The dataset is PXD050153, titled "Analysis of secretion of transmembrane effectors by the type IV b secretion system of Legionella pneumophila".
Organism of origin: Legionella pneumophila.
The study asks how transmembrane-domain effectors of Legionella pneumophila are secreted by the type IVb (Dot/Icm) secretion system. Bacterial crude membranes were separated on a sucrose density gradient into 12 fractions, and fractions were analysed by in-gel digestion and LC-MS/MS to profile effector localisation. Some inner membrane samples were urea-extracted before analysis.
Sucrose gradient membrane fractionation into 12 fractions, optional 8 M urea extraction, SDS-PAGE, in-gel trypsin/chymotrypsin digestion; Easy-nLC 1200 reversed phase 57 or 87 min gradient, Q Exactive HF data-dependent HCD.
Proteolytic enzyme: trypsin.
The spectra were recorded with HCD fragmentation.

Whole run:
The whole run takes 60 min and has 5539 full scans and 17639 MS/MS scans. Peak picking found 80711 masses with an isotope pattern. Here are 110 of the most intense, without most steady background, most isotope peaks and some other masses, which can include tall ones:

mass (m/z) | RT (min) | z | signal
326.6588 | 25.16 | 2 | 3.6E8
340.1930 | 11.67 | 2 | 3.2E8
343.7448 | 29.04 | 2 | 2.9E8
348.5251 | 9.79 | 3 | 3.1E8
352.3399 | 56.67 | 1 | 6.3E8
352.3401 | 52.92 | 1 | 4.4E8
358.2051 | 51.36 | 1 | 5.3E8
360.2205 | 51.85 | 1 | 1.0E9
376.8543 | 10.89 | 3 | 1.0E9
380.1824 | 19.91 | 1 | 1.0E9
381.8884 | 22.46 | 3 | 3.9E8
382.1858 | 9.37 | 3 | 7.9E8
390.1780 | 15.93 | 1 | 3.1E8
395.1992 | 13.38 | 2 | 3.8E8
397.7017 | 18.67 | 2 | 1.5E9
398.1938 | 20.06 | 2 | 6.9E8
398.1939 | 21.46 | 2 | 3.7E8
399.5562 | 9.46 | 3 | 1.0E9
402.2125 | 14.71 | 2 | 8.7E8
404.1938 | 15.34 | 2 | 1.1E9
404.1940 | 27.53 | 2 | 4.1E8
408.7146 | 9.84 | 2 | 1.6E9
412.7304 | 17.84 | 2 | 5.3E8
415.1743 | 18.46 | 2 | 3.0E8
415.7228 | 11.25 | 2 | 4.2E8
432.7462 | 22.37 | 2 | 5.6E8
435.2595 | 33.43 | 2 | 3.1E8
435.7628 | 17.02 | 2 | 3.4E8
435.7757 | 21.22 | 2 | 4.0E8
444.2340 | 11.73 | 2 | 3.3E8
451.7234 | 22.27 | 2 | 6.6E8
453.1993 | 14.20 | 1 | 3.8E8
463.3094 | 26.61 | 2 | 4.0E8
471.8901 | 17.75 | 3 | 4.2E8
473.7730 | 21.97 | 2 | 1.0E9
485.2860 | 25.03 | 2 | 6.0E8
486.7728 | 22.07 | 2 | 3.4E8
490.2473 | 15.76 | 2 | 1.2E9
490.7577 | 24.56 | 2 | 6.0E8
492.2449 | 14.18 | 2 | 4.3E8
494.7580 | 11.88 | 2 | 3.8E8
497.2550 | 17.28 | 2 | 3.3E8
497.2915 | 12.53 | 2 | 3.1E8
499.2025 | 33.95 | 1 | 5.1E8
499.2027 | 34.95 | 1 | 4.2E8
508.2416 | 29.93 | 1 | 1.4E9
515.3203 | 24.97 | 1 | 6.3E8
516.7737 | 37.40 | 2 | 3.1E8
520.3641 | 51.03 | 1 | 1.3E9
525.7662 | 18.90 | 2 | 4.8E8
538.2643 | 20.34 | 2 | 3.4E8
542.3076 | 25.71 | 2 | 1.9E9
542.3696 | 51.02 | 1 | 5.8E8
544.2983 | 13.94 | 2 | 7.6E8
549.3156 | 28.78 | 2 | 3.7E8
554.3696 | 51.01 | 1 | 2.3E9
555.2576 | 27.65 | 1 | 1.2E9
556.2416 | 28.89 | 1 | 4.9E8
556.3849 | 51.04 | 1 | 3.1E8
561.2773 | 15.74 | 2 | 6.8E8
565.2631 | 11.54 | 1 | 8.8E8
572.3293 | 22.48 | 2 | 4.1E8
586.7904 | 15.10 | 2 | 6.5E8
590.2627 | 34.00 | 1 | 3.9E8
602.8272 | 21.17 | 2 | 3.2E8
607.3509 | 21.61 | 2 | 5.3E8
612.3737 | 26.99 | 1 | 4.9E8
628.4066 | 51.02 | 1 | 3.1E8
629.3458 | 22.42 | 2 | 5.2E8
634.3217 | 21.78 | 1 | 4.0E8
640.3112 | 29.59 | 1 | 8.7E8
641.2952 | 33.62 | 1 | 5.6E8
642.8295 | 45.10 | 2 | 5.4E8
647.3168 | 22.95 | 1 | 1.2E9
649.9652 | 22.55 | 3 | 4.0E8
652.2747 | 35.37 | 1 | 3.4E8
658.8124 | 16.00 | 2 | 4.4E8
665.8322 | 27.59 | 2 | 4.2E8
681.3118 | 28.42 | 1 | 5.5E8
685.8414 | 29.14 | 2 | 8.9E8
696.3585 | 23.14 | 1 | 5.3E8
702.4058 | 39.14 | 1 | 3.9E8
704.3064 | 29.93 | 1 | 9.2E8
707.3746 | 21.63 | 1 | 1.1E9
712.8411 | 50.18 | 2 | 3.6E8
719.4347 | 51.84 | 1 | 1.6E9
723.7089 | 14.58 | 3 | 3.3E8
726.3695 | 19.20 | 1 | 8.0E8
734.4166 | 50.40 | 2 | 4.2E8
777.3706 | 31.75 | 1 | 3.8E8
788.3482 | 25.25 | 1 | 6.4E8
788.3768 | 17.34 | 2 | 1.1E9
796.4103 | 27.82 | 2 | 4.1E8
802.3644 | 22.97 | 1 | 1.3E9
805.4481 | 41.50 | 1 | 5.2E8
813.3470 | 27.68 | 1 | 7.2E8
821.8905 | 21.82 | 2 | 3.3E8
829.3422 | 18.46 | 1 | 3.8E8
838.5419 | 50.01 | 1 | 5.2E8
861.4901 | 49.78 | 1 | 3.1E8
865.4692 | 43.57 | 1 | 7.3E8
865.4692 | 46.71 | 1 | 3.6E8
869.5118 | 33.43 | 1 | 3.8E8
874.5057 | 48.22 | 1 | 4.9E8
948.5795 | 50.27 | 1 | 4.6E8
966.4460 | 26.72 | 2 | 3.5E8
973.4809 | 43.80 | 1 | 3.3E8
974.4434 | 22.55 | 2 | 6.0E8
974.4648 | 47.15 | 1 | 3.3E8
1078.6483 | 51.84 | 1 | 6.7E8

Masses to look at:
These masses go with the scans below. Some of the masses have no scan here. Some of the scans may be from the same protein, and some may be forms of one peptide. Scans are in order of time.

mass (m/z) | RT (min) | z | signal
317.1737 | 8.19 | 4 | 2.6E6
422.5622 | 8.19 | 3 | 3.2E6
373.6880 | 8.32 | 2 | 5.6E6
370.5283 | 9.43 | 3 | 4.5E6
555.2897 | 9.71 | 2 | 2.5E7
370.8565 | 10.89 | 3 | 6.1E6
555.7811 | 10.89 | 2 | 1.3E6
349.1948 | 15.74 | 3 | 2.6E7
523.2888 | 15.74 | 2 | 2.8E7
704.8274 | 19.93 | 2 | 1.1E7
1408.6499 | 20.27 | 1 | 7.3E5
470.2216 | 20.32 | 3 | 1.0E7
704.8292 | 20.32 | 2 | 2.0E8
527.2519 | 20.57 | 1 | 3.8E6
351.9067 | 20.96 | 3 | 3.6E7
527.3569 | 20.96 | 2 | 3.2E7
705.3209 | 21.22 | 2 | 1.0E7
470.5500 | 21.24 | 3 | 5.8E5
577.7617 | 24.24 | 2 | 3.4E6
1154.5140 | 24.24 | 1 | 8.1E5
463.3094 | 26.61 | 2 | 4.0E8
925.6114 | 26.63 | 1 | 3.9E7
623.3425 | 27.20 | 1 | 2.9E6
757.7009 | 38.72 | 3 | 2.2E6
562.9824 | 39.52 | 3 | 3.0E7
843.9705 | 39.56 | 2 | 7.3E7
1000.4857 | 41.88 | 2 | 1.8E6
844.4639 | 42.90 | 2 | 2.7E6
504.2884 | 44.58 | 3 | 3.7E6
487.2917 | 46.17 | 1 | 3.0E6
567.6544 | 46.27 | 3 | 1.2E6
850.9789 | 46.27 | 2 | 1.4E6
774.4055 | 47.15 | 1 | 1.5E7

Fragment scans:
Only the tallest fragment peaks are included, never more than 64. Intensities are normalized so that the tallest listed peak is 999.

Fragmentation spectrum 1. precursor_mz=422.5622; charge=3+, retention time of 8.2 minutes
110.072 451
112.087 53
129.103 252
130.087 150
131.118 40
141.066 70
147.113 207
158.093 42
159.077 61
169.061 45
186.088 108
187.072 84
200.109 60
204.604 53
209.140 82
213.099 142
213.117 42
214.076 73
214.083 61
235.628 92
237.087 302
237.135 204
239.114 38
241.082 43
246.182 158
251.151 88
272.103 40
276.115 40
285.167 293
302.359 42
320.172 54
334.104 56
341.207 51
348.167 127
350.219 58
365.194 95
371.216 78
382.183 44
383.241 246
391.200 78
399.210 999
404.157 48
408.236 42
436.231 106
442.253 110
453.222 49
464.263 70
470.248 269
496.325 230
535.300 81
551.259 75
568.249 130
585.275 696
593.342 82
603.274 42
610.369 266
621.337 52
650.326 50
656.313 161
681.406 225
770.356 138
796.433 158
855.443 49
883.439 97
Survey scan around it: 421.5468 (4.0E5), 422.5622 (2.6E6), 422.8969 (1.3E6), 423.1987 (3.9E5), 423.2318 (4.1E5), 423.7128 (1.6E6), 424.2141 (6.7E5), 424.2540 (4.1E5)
Proposed sequence: RQNADANLHVK, probability 99%
Peak identities: 399.210 is b3, 585.275 is b5, 110.072 is imm H, 285.167 is b2, 470.248 is b4, 610.369 is y5, 129.103 is y1-H2O, 383.241 is y3, 496.325 is y4, 681.406 is y6, 147.113 is y1, 237.135 is HV internal, 656.313 is b6, 796.433 is y7, 246.182 is y2, 130.087 is y1-NH3, 770.356 is b7, 568.249 is b5-NH3, 442.253 is a4, 186.088 is NA internal, 436.231 is ANLH internal, 883.439 is b8, 365.194 is NLH internal, 235.628 is b4^2+, 251.151 is LH internal, 187.072 is AD internal, 209.140 is HV-CO internal, 593.342 is y5-NH3, 371.216 is a3, 464.263 is NLHV internal, 159.077 is AD-CO internal, 200.109 is b3^2+, 350.219 is LHV internal, 112.087 is imm R-NH3, 341.207 is y6^2+, 855.443 is a8, 453.222 is b4-NH3, 382.183 is b3-NH3, 158.093 is NA-CO internal

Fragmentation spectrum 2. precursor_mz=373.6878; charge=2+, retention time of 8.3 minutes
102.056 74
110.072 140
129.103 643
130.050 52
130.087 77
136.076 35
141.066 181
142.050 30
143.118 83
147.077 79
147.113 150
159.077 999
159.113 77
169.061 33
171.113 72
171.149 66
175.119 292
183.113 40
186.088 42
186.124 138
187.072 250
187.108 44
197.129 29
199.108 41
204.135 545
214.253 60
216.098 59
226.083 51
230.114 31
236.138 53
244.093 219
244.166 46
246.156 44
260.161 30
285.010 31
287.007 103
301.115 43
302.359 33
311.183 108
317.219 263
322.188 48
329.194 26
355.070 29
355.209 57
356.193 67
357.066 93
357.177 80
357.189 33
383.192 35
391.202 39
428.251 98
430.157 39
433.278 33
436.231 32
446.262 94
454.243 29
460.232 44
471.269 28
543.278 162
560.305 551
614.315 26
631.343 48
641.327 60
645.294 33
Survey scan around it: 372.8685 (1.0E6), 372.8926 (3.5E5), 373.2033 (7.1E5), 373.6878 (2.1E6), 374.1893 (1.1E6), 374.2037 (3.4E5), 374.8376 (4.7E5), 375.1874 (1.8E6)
Proposed sequence: DANEIGK, probability 99%
Peak identities: 159.077 is a2, 129.103 is y1-H2O, 560.305 is y5, 204.135 is y2, 317.219 is y3, 187.072 is b2, 244.093 is NE internal, 543.278 is y5-NH3, 147.113 is y1, 186.124 is y2-H2O, 428.251 is y4-H2O, 446.262 is y4, 143.118 is IG-CO internal, 357.177 is NEI internal, 130.087 is y1-NH3, 102.056 is imm E, 171.113 is IG internal, 216.098 is NE-CO internal, 226.083 is NE-H2O internal, 631.343 is y6, 187.108 is y2-NH3, 301.115 is b3, 186.088 is AN internal, 430.157 is b4, 169.061 is b2-H2O, 614.315 is y6-NH3

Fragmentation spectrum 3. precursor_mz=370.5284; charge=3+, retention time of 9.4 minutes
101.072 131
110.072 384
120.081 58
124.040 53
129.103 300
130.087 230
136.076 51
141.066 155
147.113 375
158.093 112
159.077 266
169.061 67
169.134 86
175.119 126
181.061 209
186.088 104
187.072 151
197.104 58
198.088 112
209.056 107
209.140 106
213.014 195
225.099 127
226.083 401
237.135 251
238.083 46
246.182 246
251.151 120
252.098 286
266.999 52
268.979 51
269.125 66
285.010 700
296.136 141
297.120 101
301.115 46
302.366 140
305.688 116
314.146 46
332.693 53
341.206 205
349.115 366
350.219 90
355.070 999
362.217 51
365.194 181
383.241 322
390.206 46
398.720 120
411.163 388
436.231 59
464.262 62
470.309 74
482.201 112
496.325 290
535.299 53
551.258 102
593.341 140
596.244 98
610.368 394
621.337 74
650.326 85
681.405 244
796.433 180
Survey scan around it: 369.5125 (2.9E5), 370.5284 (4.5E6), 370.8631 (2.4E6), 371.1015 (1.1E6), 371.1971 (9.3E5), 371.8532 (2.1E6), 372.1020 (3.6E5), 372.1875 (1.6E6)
Compared with scan 1, this peptide measures about 156.10 Da lighter. Shared peaks include that scan's y1, y2, y3, y4, y5, y6, y6^2+ and y7. Moved by the same mass: that scan's b4 to 314.146 (b3 here).
Proposed sequence: QNADANLHVK, probability 99%
Peak identities: 226.083 is b2-NH3, 610.368 is y5, 411.163 is b4-H2O, 110.072 is imm H, 147.113 is y1, 383.241 is y3, 129.103 is y1-H2O, 496.325 is y4, 159.077 is AD-CO internal, 237.135 is HV internal, 246.182 is y2, 681.405 is y6, 130.087 is y1-NH3, 341.206 is y6^2+, 365.194 is NLH internal, 796.433 is y7, 187.072 is AD internal, 296.136 is b3-H2O, 593.341 is y5-NH3, 101.072 is a1, 225.099 is b2-H2O, 251.151 is LH internal, 398.720 is y7^2+, 305.688 is y5^2+, 158.093 is NA-CO internal, 482.201 is b5-H2O, 209.140 is HV-CO internal, 186.088 is NA internal, 297.120 is b3-NH3, 596.244 is b6-H2O, 350.219 is LHV internal, 464.262 is NLHV internal, 436.231 is ANLH internal, 332.693 is y6-NH3^2+, 390.206 is y7-NH3^2+, 314.146 is b3, 301.115 is NAD internal

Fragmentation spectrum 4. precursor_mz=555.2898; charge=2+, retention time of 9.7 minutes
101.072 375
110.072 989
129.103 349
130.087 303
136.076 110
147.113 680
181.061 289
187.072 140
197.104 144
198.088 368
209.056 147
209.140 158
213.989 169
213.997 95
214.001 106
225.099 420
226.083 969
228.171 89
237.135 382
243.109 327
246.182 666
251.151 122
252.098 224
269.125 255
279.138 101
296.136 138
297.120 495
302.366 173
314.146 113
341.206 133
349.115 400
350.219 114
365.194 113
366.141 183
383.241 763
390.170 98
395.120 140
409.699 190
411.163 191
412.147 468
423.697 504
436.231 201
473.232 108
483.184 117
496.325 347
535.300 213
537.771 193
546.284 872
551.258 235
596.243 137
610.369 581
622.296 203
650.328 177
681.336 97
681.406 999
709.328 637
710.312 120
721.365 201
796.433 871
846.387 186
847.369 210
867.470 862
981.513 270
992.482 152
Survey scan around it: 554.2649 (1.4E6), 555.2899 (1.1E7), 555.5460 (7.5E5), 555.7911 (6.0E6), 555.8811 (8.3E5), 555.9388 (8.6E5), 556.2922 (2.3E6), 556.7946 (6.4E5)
Same neutral mass as scan 3, at another charge and at about the same time. Recurring here: scan 3's y1, y2, y3, y4, y5, y6, y6^2+ and y7.
Proposed sequence: QNADANLHVK, probability 99%
Peak identities: 681.406 is y6, 110.072 is imm H, 226.083 is b2-NH3, 546.284 is parent-H2O^2+, 796.433 is y7, 867.470 is y8, 383.241 is y3, 147.113 is y1, 246.182 is y2, 709.328 is b7-H2O, 610.369 is y5, 423.697 is b8-H2O^2+, 297.120 is b3-NH3, 412.147 is b4-NH3, 225.099 is b2-H2O, 237.135 is HV internal, 101.072 is a1, 129.103 is y1-H2O, 496.325 is y4, 243.109 is b2, 130.087 is y1-NH3, 981.513 is y9, 847.369 is b8-NH3, 436.231 is ANLH internal, 411.163 is b4-H2O, 846.387 is b8-H2O, 209.140 is HV-CO internal, 187.072 is AD internal, 296.136 is b3-H2O, 596.243 is b6-H2O, 341.206 is y6^2+, 251.151 is LH internal, 710.312 is b7-NH3, 483.184 is b5-NH3, 350.219 is LHV internal, 314.146 is b3, 365.194 is NLH internal, 473.232 is b9-H2O^2+, 228.171 is y2-H2O

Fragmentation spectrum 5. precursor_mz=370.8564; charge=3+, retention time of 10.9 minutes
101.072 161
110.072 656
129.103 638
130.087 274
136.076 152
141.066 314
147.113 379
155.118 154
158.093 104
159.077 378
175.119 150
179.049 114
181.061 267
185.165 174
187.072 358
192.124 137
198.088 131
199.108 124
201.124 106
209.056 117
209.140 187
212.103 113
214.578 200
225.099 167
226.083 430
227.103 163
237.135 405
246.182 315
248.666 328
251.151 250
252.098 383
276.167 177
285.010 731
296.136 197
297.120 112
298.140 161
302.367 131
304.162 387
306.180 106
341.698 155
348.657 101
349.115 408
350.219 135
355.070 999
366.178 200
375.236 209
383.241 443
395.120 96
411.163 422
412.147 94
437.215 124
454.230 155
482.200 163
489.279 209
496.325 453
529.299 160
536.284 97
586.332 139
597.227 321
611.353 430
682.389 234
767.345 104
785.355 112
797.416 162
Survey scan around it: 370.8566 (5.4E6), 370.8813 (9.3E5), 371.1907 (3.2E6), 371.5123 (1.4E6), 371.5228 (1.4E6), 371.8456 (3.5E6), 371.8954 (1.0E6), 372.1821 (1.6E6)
Compared with scan 4, the neutral mass is about 0.98 Da heavier. The peaks in common include that scan's y1, y2, y3 and y4. Shifted by that mass, divided by the ion's charge: that scan's y5 to 611.353, y6 to 682.389, y6^2+ to 341.698, y7 to 797.416.
Proposed sequence: QNADAN(deam)LHVK, probability 99%
Peak identities: 110.072 is imm H, 129.103 is y1-H2O, 496.325 is y4, 383.241 is y3, 226.083 is b2-NH3, 611.353 is y5, 411.163 is b4-H2O, 147.113 is y1, 248.666 is y4^2+, 597.227 is b6-H2O, 246.182 is y2, 130.087 is y1-NH3, 682.389 is y6, 366.178 is N(deam)LH internal, 296.136 is b3-H2O, 225.099 is b2-H2O, 482.200 is b5-H2O, 797.416 is y7, 101.072 is a1, 341.698 is y6^2+, 192.124 is y3^2+, 350.219 is LHV internal, 437.215 is AN(deam)LH internal, 297.120 is b3-NH3, 306.180 is y5^2+, 412.147 is b4-NH3

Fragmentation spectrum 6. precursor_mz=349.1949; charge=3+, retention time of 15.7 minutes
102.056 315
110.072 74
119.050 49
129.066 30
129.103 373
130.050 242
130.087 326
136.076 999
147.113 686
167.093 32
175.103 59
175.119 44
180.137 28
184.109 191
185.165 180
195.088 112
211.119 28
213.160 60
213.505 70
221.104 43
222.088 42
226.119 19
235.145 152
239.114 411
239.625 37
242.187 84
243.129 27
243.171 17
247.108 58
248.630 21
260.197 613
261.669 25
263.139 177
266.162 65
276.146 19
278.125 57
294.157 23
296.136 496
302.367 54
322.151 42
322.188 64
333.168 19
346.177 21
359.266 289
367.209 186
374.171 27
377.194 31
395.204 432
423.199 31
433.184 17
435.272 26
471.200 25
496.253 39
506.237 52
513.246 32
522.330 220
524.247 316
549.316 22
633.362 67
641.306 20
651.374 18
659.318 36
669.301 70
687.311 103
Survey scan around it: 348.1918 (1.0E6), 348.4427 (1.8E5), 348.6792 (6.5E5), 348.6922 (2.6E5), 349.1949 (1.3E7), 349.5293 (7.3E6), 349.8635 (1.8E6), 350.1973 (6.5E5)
Proposed sequence: THGVEYVIK, probability 99%
Peak identities: 136.076 is imm Y, 147.113 is y1, 260.197 is y2, 296.136 is b3, 395.204 is b4, 239.114 is b2, 129.103 is y1-H2O, 130.087 is y1-NH3, 524.247 is b5, 102.056 is imm E, 359.266 is y3, 522.330 is y4, 367.209 is y6-NH3^2+, 185.165 is VI-CO internal, 263.139 is YV internal, 235.145 is YV-CO internal, 195.088 is HG internal, 687.311 is b6, 242.187 is y2-H2O, 110.072 is imm H, 669.301 is b6-H2O, 633.362 is y5-H2O, 213.160 is VI internal, 278.125 is b3-H2O, 506.237 is b5-H2O, 221.104 is b2-H2O, 496.253 is a5, 659.318 is a6, 167.093 is HG-CO internal, 423.199 is HGVE internal, 377.194 is b4-H2O, 211.119 is a2, 180.137 is y3^2+, 261.669 is y4^2+, 294.157 is HGV internal, 651.374 is y5, 243.171 is y2-NH3

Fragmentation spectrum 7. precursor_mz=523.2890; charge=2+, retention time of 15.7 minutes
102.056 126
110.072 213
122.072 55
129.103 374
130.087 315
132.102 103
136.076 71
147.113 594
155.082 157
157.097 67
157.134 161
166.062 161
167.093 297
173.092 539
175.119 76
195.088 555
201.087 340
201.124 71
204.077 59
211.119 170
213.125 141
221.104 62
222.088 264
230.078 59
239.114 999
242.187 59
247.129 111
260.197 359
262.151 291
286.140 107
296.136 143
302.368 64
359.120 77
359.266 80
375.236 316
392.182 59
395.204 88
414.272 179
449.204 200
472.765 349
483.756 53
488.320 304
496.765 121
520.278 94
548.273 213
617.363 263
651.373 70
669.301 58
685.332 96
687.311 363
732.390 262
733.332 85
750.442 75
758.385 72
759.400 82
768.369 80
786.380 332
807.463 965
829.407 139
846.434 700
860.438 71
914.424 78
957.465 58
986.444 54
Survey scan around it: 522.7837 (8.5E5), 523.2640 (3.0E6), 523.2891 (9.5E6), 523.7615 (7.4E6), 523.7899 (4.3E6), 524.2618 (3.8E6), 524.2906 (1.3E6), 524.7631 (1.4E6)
Same neutral mass as scan 6, in a different charge state and at about the same time. Recurring here: that scan's b2, b3, b4, b6, y1, y2, y3 and y5.
Proposed sequence: THGVEYVIK, probability 99%
Peak identities: 239.114 is b2, 807.463 is y7, 147.113 is y1, 195.088 is HG internal, 129.103 is y1-H2O, 687.311 is b6, 260.197 is y2, 472.765 is y8^2+, 786.380 is b7, 130.087 is y1-NH3, 167.093 is HG-CO internal, 110.072 is imm H, 449.204 is GVEY internal, 211.119 is a2, 296.136 is b3, 102.056 is imm E, 286.140 is GVE internal, 395.204 is b4, 359.266 is y3, 768.369 is b7-H2O, 750.442 is y6, 758.385 is a7, 136.076 is imm Y, 651.373 is y5, 157.097 is GV internal, 221.104 is b2-H2O, 392.182 is VEY internal, 242.187 is y2-H2O, 669.301 is b6-H2O
Likely co-fragmented peptide: AENDEILSR (2+), giving 175.119 is y1, 201.087 is b2, 262.151 is y2, 375.236 is y3, 488.320 is y4, 617.363 is y5, 732.390 is y6, 846.434 is y7

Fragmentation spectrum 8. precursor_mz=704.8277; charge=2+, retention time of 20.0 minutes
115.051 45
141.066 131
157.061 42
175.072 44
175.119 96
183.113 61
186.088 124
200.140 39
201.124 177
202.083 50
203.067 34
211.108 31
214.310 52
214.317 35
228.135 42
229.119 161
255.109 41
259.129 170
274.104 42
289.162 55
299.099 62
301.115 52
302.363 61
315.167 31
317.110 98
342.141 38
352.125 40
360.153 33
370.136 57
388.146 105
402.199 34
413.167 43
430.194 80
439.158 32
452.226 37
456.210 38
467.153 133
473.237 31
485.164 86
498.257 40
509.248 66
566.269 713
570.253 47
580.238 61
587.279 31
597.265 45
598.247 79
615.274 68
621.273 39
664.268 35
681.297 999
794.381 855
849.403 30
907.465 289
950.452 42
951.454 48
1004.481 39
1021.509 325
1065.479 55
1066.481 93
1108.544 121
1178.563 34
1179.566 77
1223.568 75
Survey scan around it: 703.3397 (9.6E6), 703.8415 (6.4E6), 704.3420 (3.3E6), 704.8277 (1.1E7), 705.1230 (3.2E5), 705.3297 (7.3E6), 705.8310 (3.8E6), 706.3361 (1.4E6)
Proposed sequence: GGADSNLIDGGYNR, probability 99%
Peak identities: 681.297 is y6, 794.381 is y7, 566.269 is y5, 1021.509 is y9, 907.465 is y8, 201.124 is ID-CO internal, 229.119 is ID internal, 186.088 is b3, 1108.544 is y10, 388.146 is b5, 317.110 is DSN internal, 175.119 is y1, 485.164 is b6-NH3, 430.194 is DSNL internal, 598.247 is b7-NH3, 1223.568 is y11, 615.274 is b7, 509.248 is y4, 299.099 is DSN-H2O internal, 370.136 is b5-H2O, 289.162 is y2, 301.115 is b4, 202.083 is SN internal, 115.051 is b2, 597.265 is b7-H2O, 175.072 is DS-CO internal, 274.104 is ADS internal, 228.135 is NL internal, 200.140 is NL-CO internal, 1004.481 is y9-NH3, 452.226 is y3, 664.268 is y6-NH3, 203.067 is DS internal, 360.153 is a5, 587.279 is a7, 315.167 is SNL internal

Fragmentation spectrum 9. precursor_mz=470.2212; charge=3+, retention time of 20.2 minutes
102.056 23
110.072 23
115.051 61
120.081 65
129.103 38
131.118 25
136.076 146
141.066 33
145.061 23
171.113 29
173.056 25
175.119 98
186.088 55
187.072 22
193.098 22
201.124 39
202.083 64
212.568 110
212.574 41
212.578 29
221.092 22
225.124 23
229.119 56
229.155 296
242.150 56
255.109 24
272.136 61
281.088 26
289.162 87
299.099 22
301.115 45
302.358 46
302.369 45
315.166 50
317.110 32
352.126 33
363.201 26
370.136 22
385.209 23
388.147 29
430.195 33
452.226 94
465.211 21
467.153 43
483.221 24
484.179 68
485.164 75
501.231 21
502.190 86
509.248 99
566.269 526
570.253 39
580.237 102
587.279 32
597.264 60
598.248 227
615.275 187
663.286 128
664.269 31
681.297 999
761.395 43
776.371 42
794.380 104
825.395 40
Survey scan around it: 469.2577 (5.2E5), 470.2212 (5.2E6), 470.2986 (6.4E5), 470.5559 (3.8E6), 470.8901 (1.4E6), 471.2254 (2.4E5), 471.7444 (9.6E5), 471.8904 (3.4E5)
The same neutral mass as scan 8, at another charge and at about the same time. The peaks in common include scan 8's b7, y1, y2, y3, y4, y5, y6 and y7.
Proposed sequence: GGADSNLIDGGYNR, probability 99%
Peak identities: 681.297 is y6, 566.269 is y5, 598.248 is b7-NH3, 615.275 is b7, 136.076 is imm Y, 663.286 is y6-H2O, 794.380 is y7, 509.248 is y4, 175.119 is y1, 452.226 is y3, 289.162 is y2, 502.190 is b6, 485.164 is b6-NH3, 484.179 is b6-H2O, 202.083 is SN internal, 272.136 is y2-NH3, 115.051 is b2, 597.264 is b7-H2O, 229.119 is ID internal, 186.088 is b3, 315.166 is SNL internal, 301.115 is b4, 776.371 is y7-H2O, 201.124 is ID-CO internal, 430.195 is DSNL internal, 317.110 is DSN internal, 587.279 is a7, 664.269 is y6-NH3, 388.147 is b5, 173.056 is DG internal, 145.061 is DG-CO internal, 299.099 is DSN-H2O internal, 221.092 is GY internal, 193.098 is GY-CO internal, 370.136 is b5-H2O, 187.072 is AD internal

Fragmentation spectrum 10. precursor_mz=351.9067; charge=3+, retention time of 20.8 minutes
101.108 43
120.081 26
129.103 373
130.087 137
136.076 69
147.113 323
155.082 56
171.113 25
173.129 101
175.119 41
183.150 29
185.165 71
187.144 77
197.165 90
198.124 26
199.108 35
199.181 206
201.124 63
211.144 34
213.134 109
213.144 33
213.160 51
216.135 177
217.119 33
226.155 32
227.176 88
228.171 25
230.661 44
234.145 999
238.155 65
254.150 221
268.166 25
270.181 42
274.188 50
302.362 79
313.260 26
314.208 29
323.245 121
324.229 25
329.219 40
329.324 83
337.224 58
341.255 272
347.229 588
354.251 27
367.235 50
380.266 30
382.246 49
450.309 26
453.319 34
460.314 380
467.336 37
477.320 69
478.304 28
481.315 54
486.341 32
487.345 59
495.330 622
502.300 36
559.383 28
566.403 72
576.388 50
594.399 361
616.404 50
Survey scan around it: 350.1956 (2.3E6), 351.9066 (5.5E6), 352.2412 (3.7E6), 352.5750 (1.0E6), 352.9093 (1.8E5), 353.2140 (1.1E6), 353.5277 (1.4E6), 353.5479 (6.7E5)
Proposed sequence: KVIPGVIISK, probability 99%
Peak identities: 234.145 is y2, 495.330 is b5, 347.229 is y3, 460.314 is y4, 129.103 is y1-H2O, 594.399 is b6, 147.113 is y1, 341.255 is b3, 254.150 is PGV internal, 199.181 is II-CO internal, 216.135 is y2-H2O, 130.087 is y1-NH3, 323.245 is b3-H2O, 173.129 is IS-CO internal, 227.176 is II internal, 566.403 is a6, 185.165 is VI-CO internal, 477.320 is b5-H2O, 201.124 is IS internal, 155.082 is PG internal, 213.160 is VI internal, 616.404 is y6, 367.235 is VIPG internal, 576.388 is b6-H2O, 230.661 is y4^2+, 101.108 is a1, 270.181 is GVI internal, 329.219 is y3-H2O, 467.336 is a5, 211.144 is b2-NH3, 217.119 is y2-NH3, 314.208 is IIS internal, 559.383 is y5, 478.304 is b5-NH3, 313.260 is a3, 324.229 is b3-NH3, 228.171 is b2, 268.166 is IPG internal

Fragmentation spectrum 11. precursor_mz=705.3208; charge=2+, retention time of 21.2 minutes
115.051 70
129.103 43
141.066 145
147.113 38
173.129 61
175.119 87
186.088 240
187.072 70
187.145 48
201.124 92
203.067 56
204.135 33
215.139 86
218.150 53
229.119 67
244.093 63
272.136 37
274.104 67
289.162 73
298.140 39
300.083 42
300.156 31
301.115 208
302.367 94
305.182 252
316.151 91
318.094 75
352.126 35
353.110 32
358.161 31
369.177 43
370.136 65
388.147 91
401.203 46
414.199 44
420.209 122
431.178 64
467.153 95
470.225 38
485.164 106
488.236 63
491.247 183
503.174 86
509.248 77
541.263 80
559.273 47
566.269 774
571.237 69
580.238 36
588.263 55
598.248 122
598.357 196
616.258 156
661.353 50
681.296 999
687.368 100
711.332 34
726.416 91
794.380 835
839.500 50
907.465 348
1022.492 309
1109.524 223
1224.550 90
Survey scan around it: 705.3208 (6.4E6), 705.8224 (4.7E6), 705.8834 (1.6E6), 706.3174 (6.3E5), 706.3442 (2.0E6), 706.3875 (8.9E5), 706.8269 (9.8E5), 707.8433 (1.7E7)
Against scan 9, the neutral mass is about 0.99 Da heavier. Shared peaks include scan 9's b4, b5, y1, y2, y4, y5, y6 and y7. Moved by the same mass: that scan's b6 to 503.174, b7 to 616.258.
Proposed sequence: GGADSN(deam)LIDGGYNR, probability 99%
Peak identities: 681.296 is y6, 794.380 is y7, 566.269 is y5, 907.465 is y8, 1022.492 is y9, 186.088 is b3, 1109.524 is y10, 301.115 is b4, 616.258 is b7, 598.248 is b7-H2O, 485.164 is b6-H2O, 201.124 is N(deam)L-CO internal, 388.147 is b5, 316.151 is SN(deam)L internal, 1224.550 is y11, 175.119 is y1, 503.174 is b6, 509.248 is y4, 318.094 is DSN(deam) internal, 289.162 is y2, 187.072 is AD internal, 115.051 is b2, 229.119 is N(deam)L internal, 274.104 is ADS internal, 370.136 is b5-H2O, 431.178 is DSN(deam)L internal, 244.093 is GAD internal, 203.067 is DS internal, 588.263 is a7, 300.083 is DSN(deam)-H2O internal, 298.140 is SN(deam)L-H2O internal, 272.136 is y2-NH3, 711.332 is b8-H2O

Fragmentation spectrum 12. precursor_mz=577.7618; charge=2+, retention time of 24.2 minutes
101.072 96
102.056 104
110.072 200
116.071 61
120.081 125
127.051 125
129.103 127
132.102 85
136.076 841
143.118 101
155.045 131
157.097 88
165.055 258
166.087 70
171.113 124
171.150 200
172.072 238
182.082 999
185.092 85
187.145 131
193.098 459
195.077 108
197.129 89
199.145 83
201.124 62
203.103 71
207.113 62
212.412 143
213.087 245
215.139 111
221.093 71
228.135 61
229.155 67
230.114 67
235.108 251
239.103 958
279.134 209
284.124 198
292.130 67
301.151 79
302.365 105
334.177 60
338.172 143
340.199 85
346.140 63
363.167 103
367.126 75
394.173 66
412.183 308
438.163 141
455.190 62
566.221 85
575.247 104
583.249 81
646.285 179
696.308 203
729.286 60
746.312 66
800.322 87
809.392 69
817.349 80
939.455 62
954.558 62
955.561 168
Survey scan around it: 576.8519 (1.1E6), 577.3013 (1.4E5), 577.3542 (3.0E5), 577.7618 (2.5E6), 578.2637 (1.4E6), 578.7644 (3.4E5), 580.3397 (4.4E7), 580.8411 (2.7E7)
Proposed sequence: GNPDAQYAVGY, probability 99%
Peak identities: 182.082 is y1, 239.103 is y2, 136.076 is imm Y, 412.183 is PDAQ internal, 172.072 is b2, 284.124 is PDA internal, 646.285 is PDAQYA internal, 338.172 is y3, 438.163 is b5-NH3, 155.045 is b2-NH3, 575.247 is PDAQY internal, 363.167 is AQY internal, 101.072 is imm Q, 800.322 is b8-NH3, 566.221 is b6-NH3, 583.249 is b6, 817.349 is b8, 367.126 is b4-NH3, 221.093 is y2-H2O, 746.312 is b7, 455.190 is b5, 228.135 is AVG internal, 729.286 is b7-NH3, 334.177 is YAV internal

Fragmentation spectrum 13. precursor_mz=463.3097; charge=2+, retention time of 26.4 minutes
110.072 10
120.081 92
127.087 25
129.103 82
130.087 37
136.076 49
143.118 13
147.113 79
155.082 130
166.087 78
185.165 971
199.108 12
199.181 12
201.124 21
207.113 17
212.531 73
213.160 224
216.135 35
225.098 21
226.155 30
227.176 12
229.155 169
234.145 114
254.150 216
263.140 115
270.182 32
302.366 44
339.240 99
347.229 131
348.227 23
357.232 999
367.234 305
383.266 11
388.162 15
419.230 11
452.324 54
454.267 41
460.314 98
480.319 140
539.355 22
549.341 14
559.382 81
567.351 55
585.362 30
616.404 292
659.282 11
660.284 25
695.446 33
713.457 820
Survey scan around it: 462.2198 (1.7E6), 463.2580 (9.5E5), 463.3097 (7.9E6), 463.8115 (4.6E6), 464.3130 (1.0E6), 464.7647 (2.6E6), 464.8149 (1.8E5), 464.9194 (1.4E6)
Relative to scan 10, the neutral mass is about 128.09 Da lighter. The peaks in common include that scan's y1, y2, y3, y4, y5 and y6. Shifted by that mass: scan 10's b3 to 213.160 (b2 here), b5 to 367.234 (b4 here).
Proposed sequence: VIPGVIISK, probability 99%
Peak identities: 357.232 is y7^2+, 185.165 is a2, 713.457 is y7, 367.234 is b4, 616.404 is y6, 213.160 is b2, 254.150 is PGV internal, 480.319 is PGVII internal, 347.229 is y3, 155.082 is PG internal, 234.145 is y2, 339.240 is a4, 460.314 is y4, 129.103 is y1-H2O, 559.382 is y5, 147.113 is y1, 567.351 is PGVIIS internal, 130.087 is y1-NH3, 216.135 is y2-H2O, 695.446 is y7-H2O, 270.182 is GVI internal, 127.087 is PG-CO internal, 348.227 is y7-H2O^2+, 201.124 is IS internal, 227.176 is II internal, 199.181 is II-CO internal, 383.266 is GVII internal

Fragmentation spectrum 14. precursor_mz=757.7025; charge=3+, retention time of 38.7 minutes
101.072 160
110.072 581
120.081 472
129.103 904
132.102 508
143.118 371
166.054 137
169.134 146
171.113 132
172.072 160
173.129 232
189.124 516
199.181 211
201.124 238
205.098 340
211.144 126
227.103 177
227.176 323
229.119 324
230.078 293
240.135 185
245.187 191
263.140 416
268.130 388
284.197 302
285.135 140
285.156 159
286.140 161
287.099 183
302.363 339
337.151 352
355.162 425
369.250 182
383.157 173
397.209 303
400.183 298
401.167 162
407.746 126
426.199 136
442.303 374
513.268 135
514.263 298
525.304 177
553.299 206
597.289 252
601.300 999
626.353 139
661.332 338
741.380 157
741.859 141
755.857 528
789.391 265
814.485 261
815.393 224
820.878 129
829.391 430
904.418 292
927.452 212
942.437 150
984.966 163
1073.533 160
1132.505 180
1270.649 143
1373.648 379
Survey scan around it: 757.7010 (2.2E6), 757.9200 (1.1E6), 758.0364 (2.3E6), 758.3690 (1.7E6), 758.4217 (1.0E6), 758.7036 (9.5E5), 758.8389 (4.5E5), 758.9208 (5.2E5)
Proposed sequence: DRELFQDNNLQHFPVDNGL, probability 99%
Peak identities: 110.072 is imm H, 755.857 is b12^2+, 189.124 is y2, 132.102 is y1, 120.081 is imm F, 829.391 is b13^2+, 1373.648 is b11, 661.332 is b5, 400.183 is y4-H2O, 514.263 is b4, 904.418 is b7, 789.391 is b6, 597.289 is y6-NH3, 927.452 is b15^2+, 287.099 is DNG internal, 1132.505 is b9, 984.966 is b16^2+, 401.167 is y4-NH3, 286.140 is y3-NH3, 101.072 is imm Q, 285.156 is y3-H2O, 741.859 is y13^2+, 426.199 is PVDN internal, 171.113 is y2-H2O, 820.878 is b13-NH3^2+

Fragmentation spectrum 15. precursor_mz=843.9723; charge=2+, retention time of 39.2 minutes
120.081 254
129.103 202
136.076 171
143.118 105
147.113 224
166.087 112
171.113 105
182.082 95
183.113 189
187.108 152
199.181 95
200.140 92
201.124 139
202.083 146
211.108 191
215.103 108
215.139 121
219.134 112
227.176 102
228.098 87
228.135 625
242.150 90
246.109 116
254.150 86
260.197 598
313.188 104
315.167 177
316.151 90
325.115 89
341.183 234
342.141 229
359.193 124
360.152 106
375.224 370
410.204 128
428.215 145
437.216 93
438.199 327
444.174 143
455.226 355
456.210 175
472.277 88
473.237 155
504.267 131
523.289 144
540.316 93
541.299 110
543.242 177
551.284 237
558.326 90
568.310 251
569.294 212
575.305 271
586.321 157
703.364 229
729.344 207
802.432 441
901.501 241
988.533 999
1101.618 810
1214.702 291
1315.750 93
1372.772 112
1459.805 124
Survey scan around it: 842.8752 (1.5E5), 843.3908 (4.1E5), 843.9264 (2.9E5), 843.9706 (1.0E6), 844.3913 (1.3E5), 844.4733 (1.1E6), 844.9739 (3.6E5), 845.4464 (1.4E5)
Proposed sequence: LNSGTIISVVQAEDLK, probability 99%
Peak identities: 988.533 is y9, 1101.618 is y10, 228.135 is b2, 260.197 is y2, 802.432 is y7, 375.224 is y3, 455.226 is b5-H2O, 1214.702 is y11, 575.305 is y5, 568.310 is b6-H2O, 901.501 is y8, 703.364 is y6, 147.113 is y1, 569.294 is b6-NH3, 129.103 is y1-H2O, 211.108 is b2-NH3, 183.113 is IS-H2O internal, 315.167 is b3, 456.210 is b5-NH3, 586.321 is b6, 473.237 is b5, 187.108 is SV internal, 202.083 is NS internal, 428.215 is VQAE internal, 444.174 is QAED internal, 201.124 is IS internal, 504.267 is y4, 359.193 is SGTI internal, 1459.805 is y14, 215.139 is TI internal, 246.109 is SGT internal, 1372.772 is y13, 360.152 is NSGT internal, 227.176 is II internal, 199.181 is II-CO internal, 1315.750 is y12, 200.140 is a2, 558.326 is a6, 228.098 is SGT-H2O internal

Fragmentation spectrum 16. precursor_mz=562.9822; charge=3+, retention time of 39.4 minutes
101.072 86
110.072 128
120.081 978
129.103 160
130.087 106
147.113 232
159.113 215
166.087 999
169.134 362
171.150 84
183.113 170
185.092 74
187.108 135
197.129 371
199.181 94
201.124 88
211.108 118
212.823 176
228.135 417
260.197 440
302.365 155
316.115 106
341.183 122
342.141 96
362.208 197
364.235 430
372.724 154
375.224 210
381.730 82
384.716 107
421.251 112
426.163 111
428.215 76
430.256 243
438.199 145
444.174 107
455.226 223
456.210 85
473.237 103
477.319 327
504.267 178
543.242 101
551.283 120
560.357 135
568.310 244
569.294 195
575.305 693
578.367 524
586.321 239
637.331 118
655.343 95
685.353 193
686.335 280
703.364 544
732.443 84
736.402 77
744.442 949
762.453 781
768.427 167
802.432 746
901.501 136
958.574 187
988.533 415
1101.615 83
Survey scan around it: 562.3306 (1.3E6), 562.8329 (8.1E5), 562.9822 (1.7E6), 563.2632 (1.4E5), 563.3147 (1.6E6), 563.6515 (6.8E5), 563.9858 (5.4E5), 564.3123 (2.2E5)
The same neutral mass as scan 15, at another charge and at about the same time. Recurring here: scan 15's y3, y4, y5, y6, y7, y8, y9 and y10.
Proposed sequence: LNSGTIISVVQAEDLK, probability 99%
Peak identities: 802.432 is y7, 575.305 is y5, 703.364 is y6, 260.197 is y2, 228.135 is b2, 988.533 is y9, 686.335 is y6-NH3, 568.310 is b6-H2O, 586.321 is b6, 147.113 is y1, 455.226 is b5-H2O, 375.224 is y3, 569.294 is b6-NH3, 685.353 is y6-H2O, 504.267 is y4, 768.427 is b8-H2O, 129.103 is y1-H2O, 901.501 is y8, 211.108 is b2-NH3, 444.174 is QAED internal, 316.115 is AED internal, 130.087 is y1-NH3, 473.237 is b5, 101.072 is imm Q, 456.210 is b5-NH3, 1101.615 is y10, 428.215 is VQAE internal

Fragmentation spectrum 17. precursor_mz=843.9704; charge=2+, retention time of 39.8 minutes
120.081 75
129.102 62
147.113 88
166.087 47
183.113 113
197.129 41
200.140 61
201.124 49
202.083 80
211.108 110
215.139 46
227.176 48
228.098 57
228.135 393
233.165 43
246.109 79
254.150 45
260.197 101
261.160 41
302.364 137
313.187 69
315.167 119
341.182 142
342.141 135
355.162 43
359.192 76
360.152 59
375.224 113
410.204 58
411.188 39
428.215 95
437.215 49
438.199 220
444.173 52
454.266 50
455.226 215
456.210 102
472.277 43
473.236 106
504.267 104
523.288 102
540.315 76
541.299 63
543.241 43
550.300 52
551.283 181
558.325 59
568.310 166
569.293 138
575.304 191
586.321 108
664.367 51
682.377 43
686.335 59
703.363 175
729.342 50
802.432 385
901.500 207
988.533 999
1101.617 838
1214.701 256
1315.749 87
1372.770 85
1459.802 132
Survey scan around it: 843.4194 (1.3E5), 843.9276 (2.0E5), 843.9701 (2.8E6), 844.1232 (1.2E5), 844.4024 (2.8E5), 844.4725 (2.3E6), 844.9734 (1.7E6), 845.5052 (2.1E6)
The same neutral mass as scan 16, in a different charge state and at about the same time. The peaks in common include scan 16's y3, y4, y5, y6, y7, y8, y9 and y10.
Proposed sequence: LNSGTIISVVQAEDLK, probability 98%
Peak identities: 988.533 is y9, 1101.617 is y10, 228.135 is b2, 802.432 is y7, 1214.701 is y11, 455.226 is b5-H2O, 901.500 is y8, 575.304 is y5, 703.363 is y6, 568.310 is b6-H2O, 569.293 is b6-NH3, 1459.802 is y14, 315.167 is b3, 375.224 is y3, 183.113 is IS-H2O internal, 211.108 is b2-NH3, 586.321 is b6, 473.236 is b5, 504.267 is y4, 456.210 is b5-NH3, 260.197 is y2, 428.215 is VQAE internal, 147.113 is y1, 1315.749 is y12, 1372.770 is y13, 202.083 is NS internal, 246.109 is SGT internal, 359.192 is SGTI internal, 129.102 is y1-H2O, 200.140 is a2, 558.325 is a6, 686.335 is y6-NH3, 360.152 is NSGT internal, 228.098 is SGT-H2O internal, 444.173 is QAED internal, 201.124 is IS internal, 227.176 is II internal, 215.139 is TI internal, 682.377 is b7-NH3, 355.162 is b4-NH3, 197.129 is TI-H2O internal

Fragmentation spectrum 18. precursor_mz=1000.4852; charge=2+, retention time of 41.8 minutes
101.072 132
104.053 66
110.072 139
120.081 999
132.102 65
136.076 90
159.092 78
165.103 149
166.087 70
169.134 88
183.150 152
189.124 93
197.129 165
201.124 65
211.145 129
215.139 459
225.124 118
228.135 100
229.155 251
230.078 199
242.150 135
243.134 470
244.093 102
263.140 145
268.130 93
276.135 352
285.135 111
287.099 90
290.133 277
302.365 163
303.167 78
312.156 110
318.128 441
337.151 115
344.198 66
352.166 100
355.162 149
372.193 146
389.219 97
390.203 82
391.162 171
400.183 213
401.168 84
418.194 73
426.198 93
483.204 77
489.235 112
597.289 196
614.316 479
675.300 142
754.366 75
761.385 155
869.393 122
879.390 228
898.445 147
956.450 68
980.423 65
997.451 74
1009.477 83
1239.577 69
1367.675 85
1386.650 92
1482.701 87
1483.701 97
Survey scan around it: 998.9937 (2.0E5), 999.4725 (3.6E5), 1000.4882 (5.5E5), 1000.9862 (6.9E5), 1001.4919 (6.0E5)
Relative to scan 14, the neutral mass is about 271.13 Da lighter. The peaks in common include that scan's y1 and y2. Moved by the same mass: scan 14's b4 to 243.134 (b2 here), b5 to 390.203 (b3 here).
Proposed sequence: ELFQDNNLQHFPVDNGL, probability 99%
Peak identities: 120.081 is imm F, 614.316 is y6, 243.134 is b2, 215.139 is a2, 276.135 is FQ internal, 400.183 is y4-H2O, 230.078 is DN internal, 597.289 is y6-NH3, 391.162 is FQD internal, 197.129 is PV internal, 761.385 is y7, 898.445 is y8, 372.193 is b3-H2O, 110.072 is imm H, 242.150 is LQ internal, 101.072 is imm Q, 225.124 is b2-H2O, 285.135 is HF internal, 312.156 is PVD internal, 244.093 is QD internal, 228.135 is NL internal, 1483.701 is b12, 389.219 is LFQ internal, 426.198 is PVDN internal, 189.124 is y2, 1386.650 is b11, 287.099 is DNG internal, 169.134 is PV-CO internal, 1482.701 is y13, 1367.675 is y12, 401.168 is y4-NH3, 1009.477 is y9-NH3, 390.203 is b3, 303.167 is y3, 418.194 is y4, 1239.577 is b10, 956.450 is b8-H2O, 344.198 is FPV internal, 132.102 is y1

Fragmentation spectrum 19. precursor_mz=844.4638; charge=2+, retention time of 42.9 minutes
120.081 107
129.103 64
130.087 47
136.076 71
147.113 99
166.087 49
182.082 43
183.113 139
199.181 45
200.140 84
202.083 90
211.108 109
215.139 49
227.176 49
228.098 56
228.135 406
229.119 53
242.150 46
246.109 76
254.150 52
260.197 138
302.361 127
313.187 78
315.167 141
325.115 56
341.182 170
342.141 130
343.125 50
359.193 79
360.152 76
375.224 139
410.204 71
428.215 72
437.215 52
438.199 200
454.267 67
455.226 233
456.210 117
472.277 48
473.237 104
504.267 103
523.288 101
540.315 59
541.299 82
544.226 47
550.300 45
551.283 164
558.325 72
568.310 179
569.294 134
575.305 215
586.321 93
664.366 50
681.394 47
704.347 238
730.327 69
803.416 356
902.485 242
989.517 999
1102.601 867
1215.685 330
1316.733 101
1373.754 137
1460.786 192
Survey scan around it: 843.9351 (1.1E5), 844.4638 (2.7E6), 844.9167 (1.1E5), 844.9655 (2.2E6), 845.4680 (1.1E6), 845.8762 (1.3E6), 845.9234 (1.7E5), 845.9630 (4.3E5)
Relative to scan 15, the neutral mass is about 0.98 Da heavier. Shared peaks include scan 15's b3, b5, b6, y1, y2, y3, y4 and y5. Shifted by that mass: that scan's y6 to 704.347, y7 to 803.416, y8 to 902.485, y9 to 989.517, y10 to 1102.601.
Proposed sequence: LNSGTIISVVQ(deam)AEDLK, probability 99%
Peak identities: 989.517 is y9, 1102.601 is y10, 228.135 is b2, 803.416 is y7, 1215.685 is y11, 902.485 is y8, 704.347 is y6, 455.226 is b5-H2O, 575.305 is y5, 1460.786 is y14, 568.310 is b6-H2O, 315.167 is b3, 375.224 is y3, 260.197 is y2, 1373.754 is y13, 569.294 is b6-NH3, 456.210 is b5-NH3, 211.108 is b2-NH3, 473.237 is b5, 504.267 is y4, 1316.733 is y12, 147.113 is y1, 586.321 is b6, 202.083 is NS internal, 200.140 is a2, 359.193 is SGTI internal, 360.152 is NSGT internal, 246.109 is SGT internal, 558.325 is a6, 129.103 is y1-H2O, 228.098 is SGT-H2O internal, 229.119 is VQ(deam) internal, 215.139 is TI internal, 227.176 is II internal, 681.394 is b7-H2O, 130.087 is y1-NH3, 199.181 is II-CO internal

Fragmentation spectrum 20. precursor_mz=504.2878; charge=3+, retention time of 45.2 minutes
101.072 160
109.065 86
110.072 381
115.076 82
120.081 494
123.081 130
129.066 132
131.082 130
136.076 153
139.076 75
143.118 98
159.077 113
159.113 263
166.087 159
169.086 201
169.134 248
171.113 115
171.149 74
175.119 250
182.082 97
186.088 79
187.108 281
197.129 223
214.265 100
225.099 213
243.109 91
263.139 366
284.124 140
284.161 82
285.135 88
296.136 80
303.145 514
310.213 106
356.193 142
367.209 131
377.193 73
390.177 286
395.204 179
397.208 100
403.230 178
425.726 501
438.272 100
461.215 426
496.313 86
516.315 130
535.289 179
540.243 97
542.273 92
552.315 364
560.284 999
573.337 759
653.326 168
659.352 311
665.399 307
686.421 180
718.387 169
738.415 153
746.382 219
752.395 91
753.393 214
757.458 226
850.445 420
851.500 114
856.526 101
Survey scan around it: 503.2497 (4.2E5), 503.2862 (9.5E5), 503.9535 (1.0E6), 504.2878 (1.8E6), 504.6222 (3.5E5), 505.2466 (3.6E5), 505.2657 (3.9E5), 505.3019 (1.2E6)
Proposed sequence: AGQPDAIVALGILDR as its M+2 isotope, probability 99%
Peak identities: 573.337 is y5, 175.119 is y1, 757.458 is y7, 753.393 is b8 isotope, 686.421 is y6, 403.230 is y3, 653.326 is b7, 101.072 is a2, 129.066 is b2, 516.315 is y4, 856.526 is y8, 540.243 is b6, 752.395 is b8

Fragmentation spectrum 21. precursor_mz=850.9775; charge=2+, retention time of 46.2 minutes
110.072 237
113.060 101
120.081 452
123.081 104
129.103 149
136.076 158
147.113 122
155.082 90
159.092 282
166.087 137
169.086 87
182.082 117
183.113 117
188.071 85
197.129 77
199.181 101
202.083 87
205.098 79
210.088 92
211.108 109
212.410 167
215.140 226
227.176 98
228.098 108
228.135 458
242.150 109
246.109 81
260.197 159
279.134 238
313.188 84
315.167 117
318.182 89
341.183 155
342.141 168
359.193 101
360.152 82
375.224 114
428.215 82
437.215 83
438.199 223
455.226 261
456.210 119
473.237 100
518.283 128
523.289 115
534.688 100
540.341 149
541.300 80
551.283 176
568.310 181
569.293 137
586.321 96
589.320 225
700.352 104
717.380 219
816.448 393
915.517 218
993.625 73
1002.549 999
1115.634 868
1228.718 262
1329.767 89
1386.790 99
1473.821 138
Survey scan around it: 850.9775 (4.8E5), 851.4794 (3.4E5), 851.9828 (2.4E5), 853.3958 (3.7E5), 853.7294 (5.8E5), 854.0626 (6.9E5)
Relative to scan 15, the neutral mass is about 14.01 Da heavier. Recurring here: that scan's b2, b3, b5, b6, y1, y2 and y3. Shifted by that mass: that scan's y4 to 518.283, y5 to 589.320, y6 to 717.380, y7 to 816.448, y8 to 915.517.
Proposed sequence: LNSGTIISVVQAE(me)DLK, probability 90%
Peak identities: 1002.549 is y9, 1115.634 is y10, 228.135 is b2, 816.448 is y7, 1228.718 is y11, 455.226 is b5-H2O, 215.140 is TI internal, 589.320 is y5, 717.380 is y6, 915.517 is y8, 568.310 is b6-H2O, 260.197 is y2, 129.103 is y1-H2O, 1473.821 is y14, 569.293 is b6-NH3, 518.283 is y4, 147.113 is y1, 456.210 is b5-NH3, 315.167 is b3, 375.224 is y3, 211.108 is b2-NH3, 228.098 is SGT-H2O internal, 700.352 is y6-NH3, 199.181 is II-CO internal, 359.193 is SGTI internal, 473.237 is b5, 1386.790 is y13, 227.176 is II internal, 586.321 is b6, 1329.767 is y12, 202.083 is NS internal, 360.152 is NSGT internal, 246.109 is SGT internal, 197.129 is TI-H2O internal

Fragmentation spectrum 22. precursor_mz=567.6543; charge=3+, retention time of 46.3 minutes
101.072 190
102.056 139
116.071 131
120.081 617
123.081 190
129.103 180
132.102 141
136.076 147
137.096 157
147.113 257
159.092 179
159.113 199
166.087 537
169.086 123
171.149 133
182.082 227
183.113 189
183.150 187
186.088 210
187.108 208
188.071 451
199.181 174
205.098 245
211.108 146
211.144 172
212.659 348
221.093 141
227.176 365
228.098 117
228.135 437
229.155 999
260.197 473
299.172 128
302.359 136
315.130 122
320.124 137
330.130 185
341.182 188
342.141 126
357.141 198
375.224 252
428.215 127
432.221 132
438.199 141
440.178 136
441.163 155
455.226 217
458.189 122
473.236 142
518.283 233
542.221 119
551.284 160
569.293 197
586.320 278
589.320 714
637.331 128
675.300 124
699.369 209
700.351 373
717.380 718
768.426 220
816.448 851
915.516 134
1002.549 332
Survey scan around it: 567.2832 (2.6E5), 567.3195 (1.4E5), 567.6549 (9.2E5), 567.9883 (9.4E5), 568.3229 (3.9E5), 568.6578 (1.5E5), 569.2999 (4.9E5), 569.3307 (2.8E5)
The same neutral mass as scan 21, in a different charge state and at about the same time. Shared peaks include scan 21's y2, y3, y4, y5, y6, y7, y8 and y9.
Proposed sequence: LNSGTIISVVQAE(me)DLK, probability 90%
Peak identities: 816.448 is y7, 717.380 is y6, 589.320 is y5, 260.197 is y2, 228.135 is b2, 700.351 is y6-NH3, 1002.549 is y9, 586.320 is b6, 147.113 is y1, 375.224 is y3, 518.283 is y4, 768.426 is b8-H2O, 455.226 is b5-H2O, 699.369 is y6-H2O, 569.293 is b6-NH3, 101.072 is imm Q, 330.130 is AE(me)D internal, 129.103 is y1-H2O, 211.108 is b2-NH3, 473.236 is b5, 915.516 is y8, 299.172 is VQA internal, 458.189 is QAE(me)D internal

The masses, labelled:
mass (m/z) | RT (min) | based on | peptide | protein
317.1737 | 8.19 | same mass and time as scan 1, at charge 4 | RQNADANLHVK | Uncharacterized protein (A0A0C9MJM3)
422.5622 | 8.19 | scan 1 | RQNADANLHVK | Uncharacterized protein (A0A0C9MJM3)
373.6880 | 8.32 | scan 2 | DANEIGK | Uncharacterized protein (A0A0C9MJM3)
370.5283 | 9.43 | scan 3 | QNADANLHVK | Uncharacterized protein (A0A0C9MJM3)
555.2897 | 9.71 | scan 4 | QNADANLHVK | Uncharacterized protein (A0A0C9MJM3)
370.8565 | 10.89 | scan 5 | QNADAN(deam)LHVK | Uncharacterized protein (A0A0C9MJM3)
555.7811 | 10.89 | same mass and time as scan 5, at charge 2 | QNADAN(deam)LHVK | Uncharacterized protein (A0A0C9MJM3)
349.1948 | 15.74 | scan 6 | THGVEYVIK | Uncharacterized protein (A0A0C9MJM3)
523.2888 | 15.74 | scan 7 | THGVEYVIK | Uncharacterized protein (A0A0C9MJM3)
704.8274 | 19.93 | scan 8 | GGADSNLIDGGYNR | Uncharacterized protein (A0A0C9MJM3)
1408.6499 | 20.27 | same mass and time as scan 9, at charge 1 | GGADSNLIDGGYNR | Uncharacterized protein (A0A0C9MJM3)
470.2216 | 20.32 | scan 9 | GGADSNLIDGGYNR | Uncharacterized protein (A0A0C9MJM3)
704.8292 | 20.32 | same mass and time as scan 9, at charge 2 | GGADSNLIDGGYNR | Uncharacterized protein (A0A0C9MJM3)
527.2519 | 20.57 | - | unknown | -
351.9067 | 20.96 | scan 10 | KVIPGVIISK | Uncharacterized protein (A0A0C9MJM3)
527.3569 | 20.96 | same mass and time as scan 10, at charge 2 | KVIPGVIISK | Uncharacterized protein (A0A0C9MJM3)
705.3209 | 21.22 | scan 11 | GGADSN(deam)LIDGGYNR | Uncharacterized protein (A0A0C9MJM3)
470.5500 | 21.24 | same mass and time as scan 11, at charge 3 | GGADSN(deam)LIDGGYNR | Uncharacterized protein (A0A0C9MJM3)
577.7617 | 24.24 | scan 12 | GNPDAQYAVGY | Sel-1 protein (A0A128KVS3)
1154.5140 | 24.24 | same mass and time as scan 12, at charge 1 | GNPDAQYAVGY | Sel-1 protein (A0A128KVS3)
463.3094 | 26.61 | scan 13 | VIPGVIISK | Uncharacterized protein (A0A0C9MJM3)
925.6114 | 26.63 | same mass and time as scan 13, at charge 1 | VIPGVIISK | Uncharacterized protein (A0A0C9MJM3)
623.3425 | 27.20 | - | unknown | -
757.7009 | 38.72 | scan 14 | DRELFQDNNLQHFPVDNGL | Sel-1 protein (A0A128KVS3)
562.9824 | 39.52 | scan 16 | LNSGTIISVVQAEDLK | Uncharacterized protein (A0A0C9MJM3)
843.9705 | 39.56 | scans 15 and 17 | LNSGTIISVVQAEDLK | Uncharacterized protein (A0A0C9MJM3)
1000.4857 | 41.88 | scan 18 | ELFQDNNLQHFPVDNGL | Sel-1 protein (A0A128KVS3)
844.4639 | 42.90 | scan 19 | LNSGTIISVVQ(deam)AEDLK | Uncharacterized protein (A0A0C9MJM3)
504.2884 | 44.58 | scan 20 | AGQPDAIVALGILDR as its M+2 isotope | Sel-1 protein (A0A128KVS3)
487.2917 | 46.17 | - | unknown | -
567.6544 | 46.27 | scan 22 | LNSGTIISVVQAE(me)DLK | Uncharacterized protein (A0A0C9MJM3)
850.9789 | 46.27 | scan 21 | LNSGTIISVVQAE(me)DLK | Uncharacterized protein (A0A0C9MJM3)
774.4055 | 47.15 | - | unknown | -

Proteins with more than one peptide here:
- Scans 1, 2, 3, 4, 5, 6, 7, 8, 9, 10, 11, 13, 15, 16, 17, 19, 21 and 22: 8 peptides of Uncharacterized protein (C3928_07205, A0A0C9MJM3). These scans cover residues 32-38, 41-50 and 57-106 of its 132 residues.
- Scans 12, 14, 18 and 20: 4 peptides of Sel-1 protein (JBK99_10110, A0A128KVS3). These scans cover residues 53-63, 88-102 and 107-125 of its 125 residues.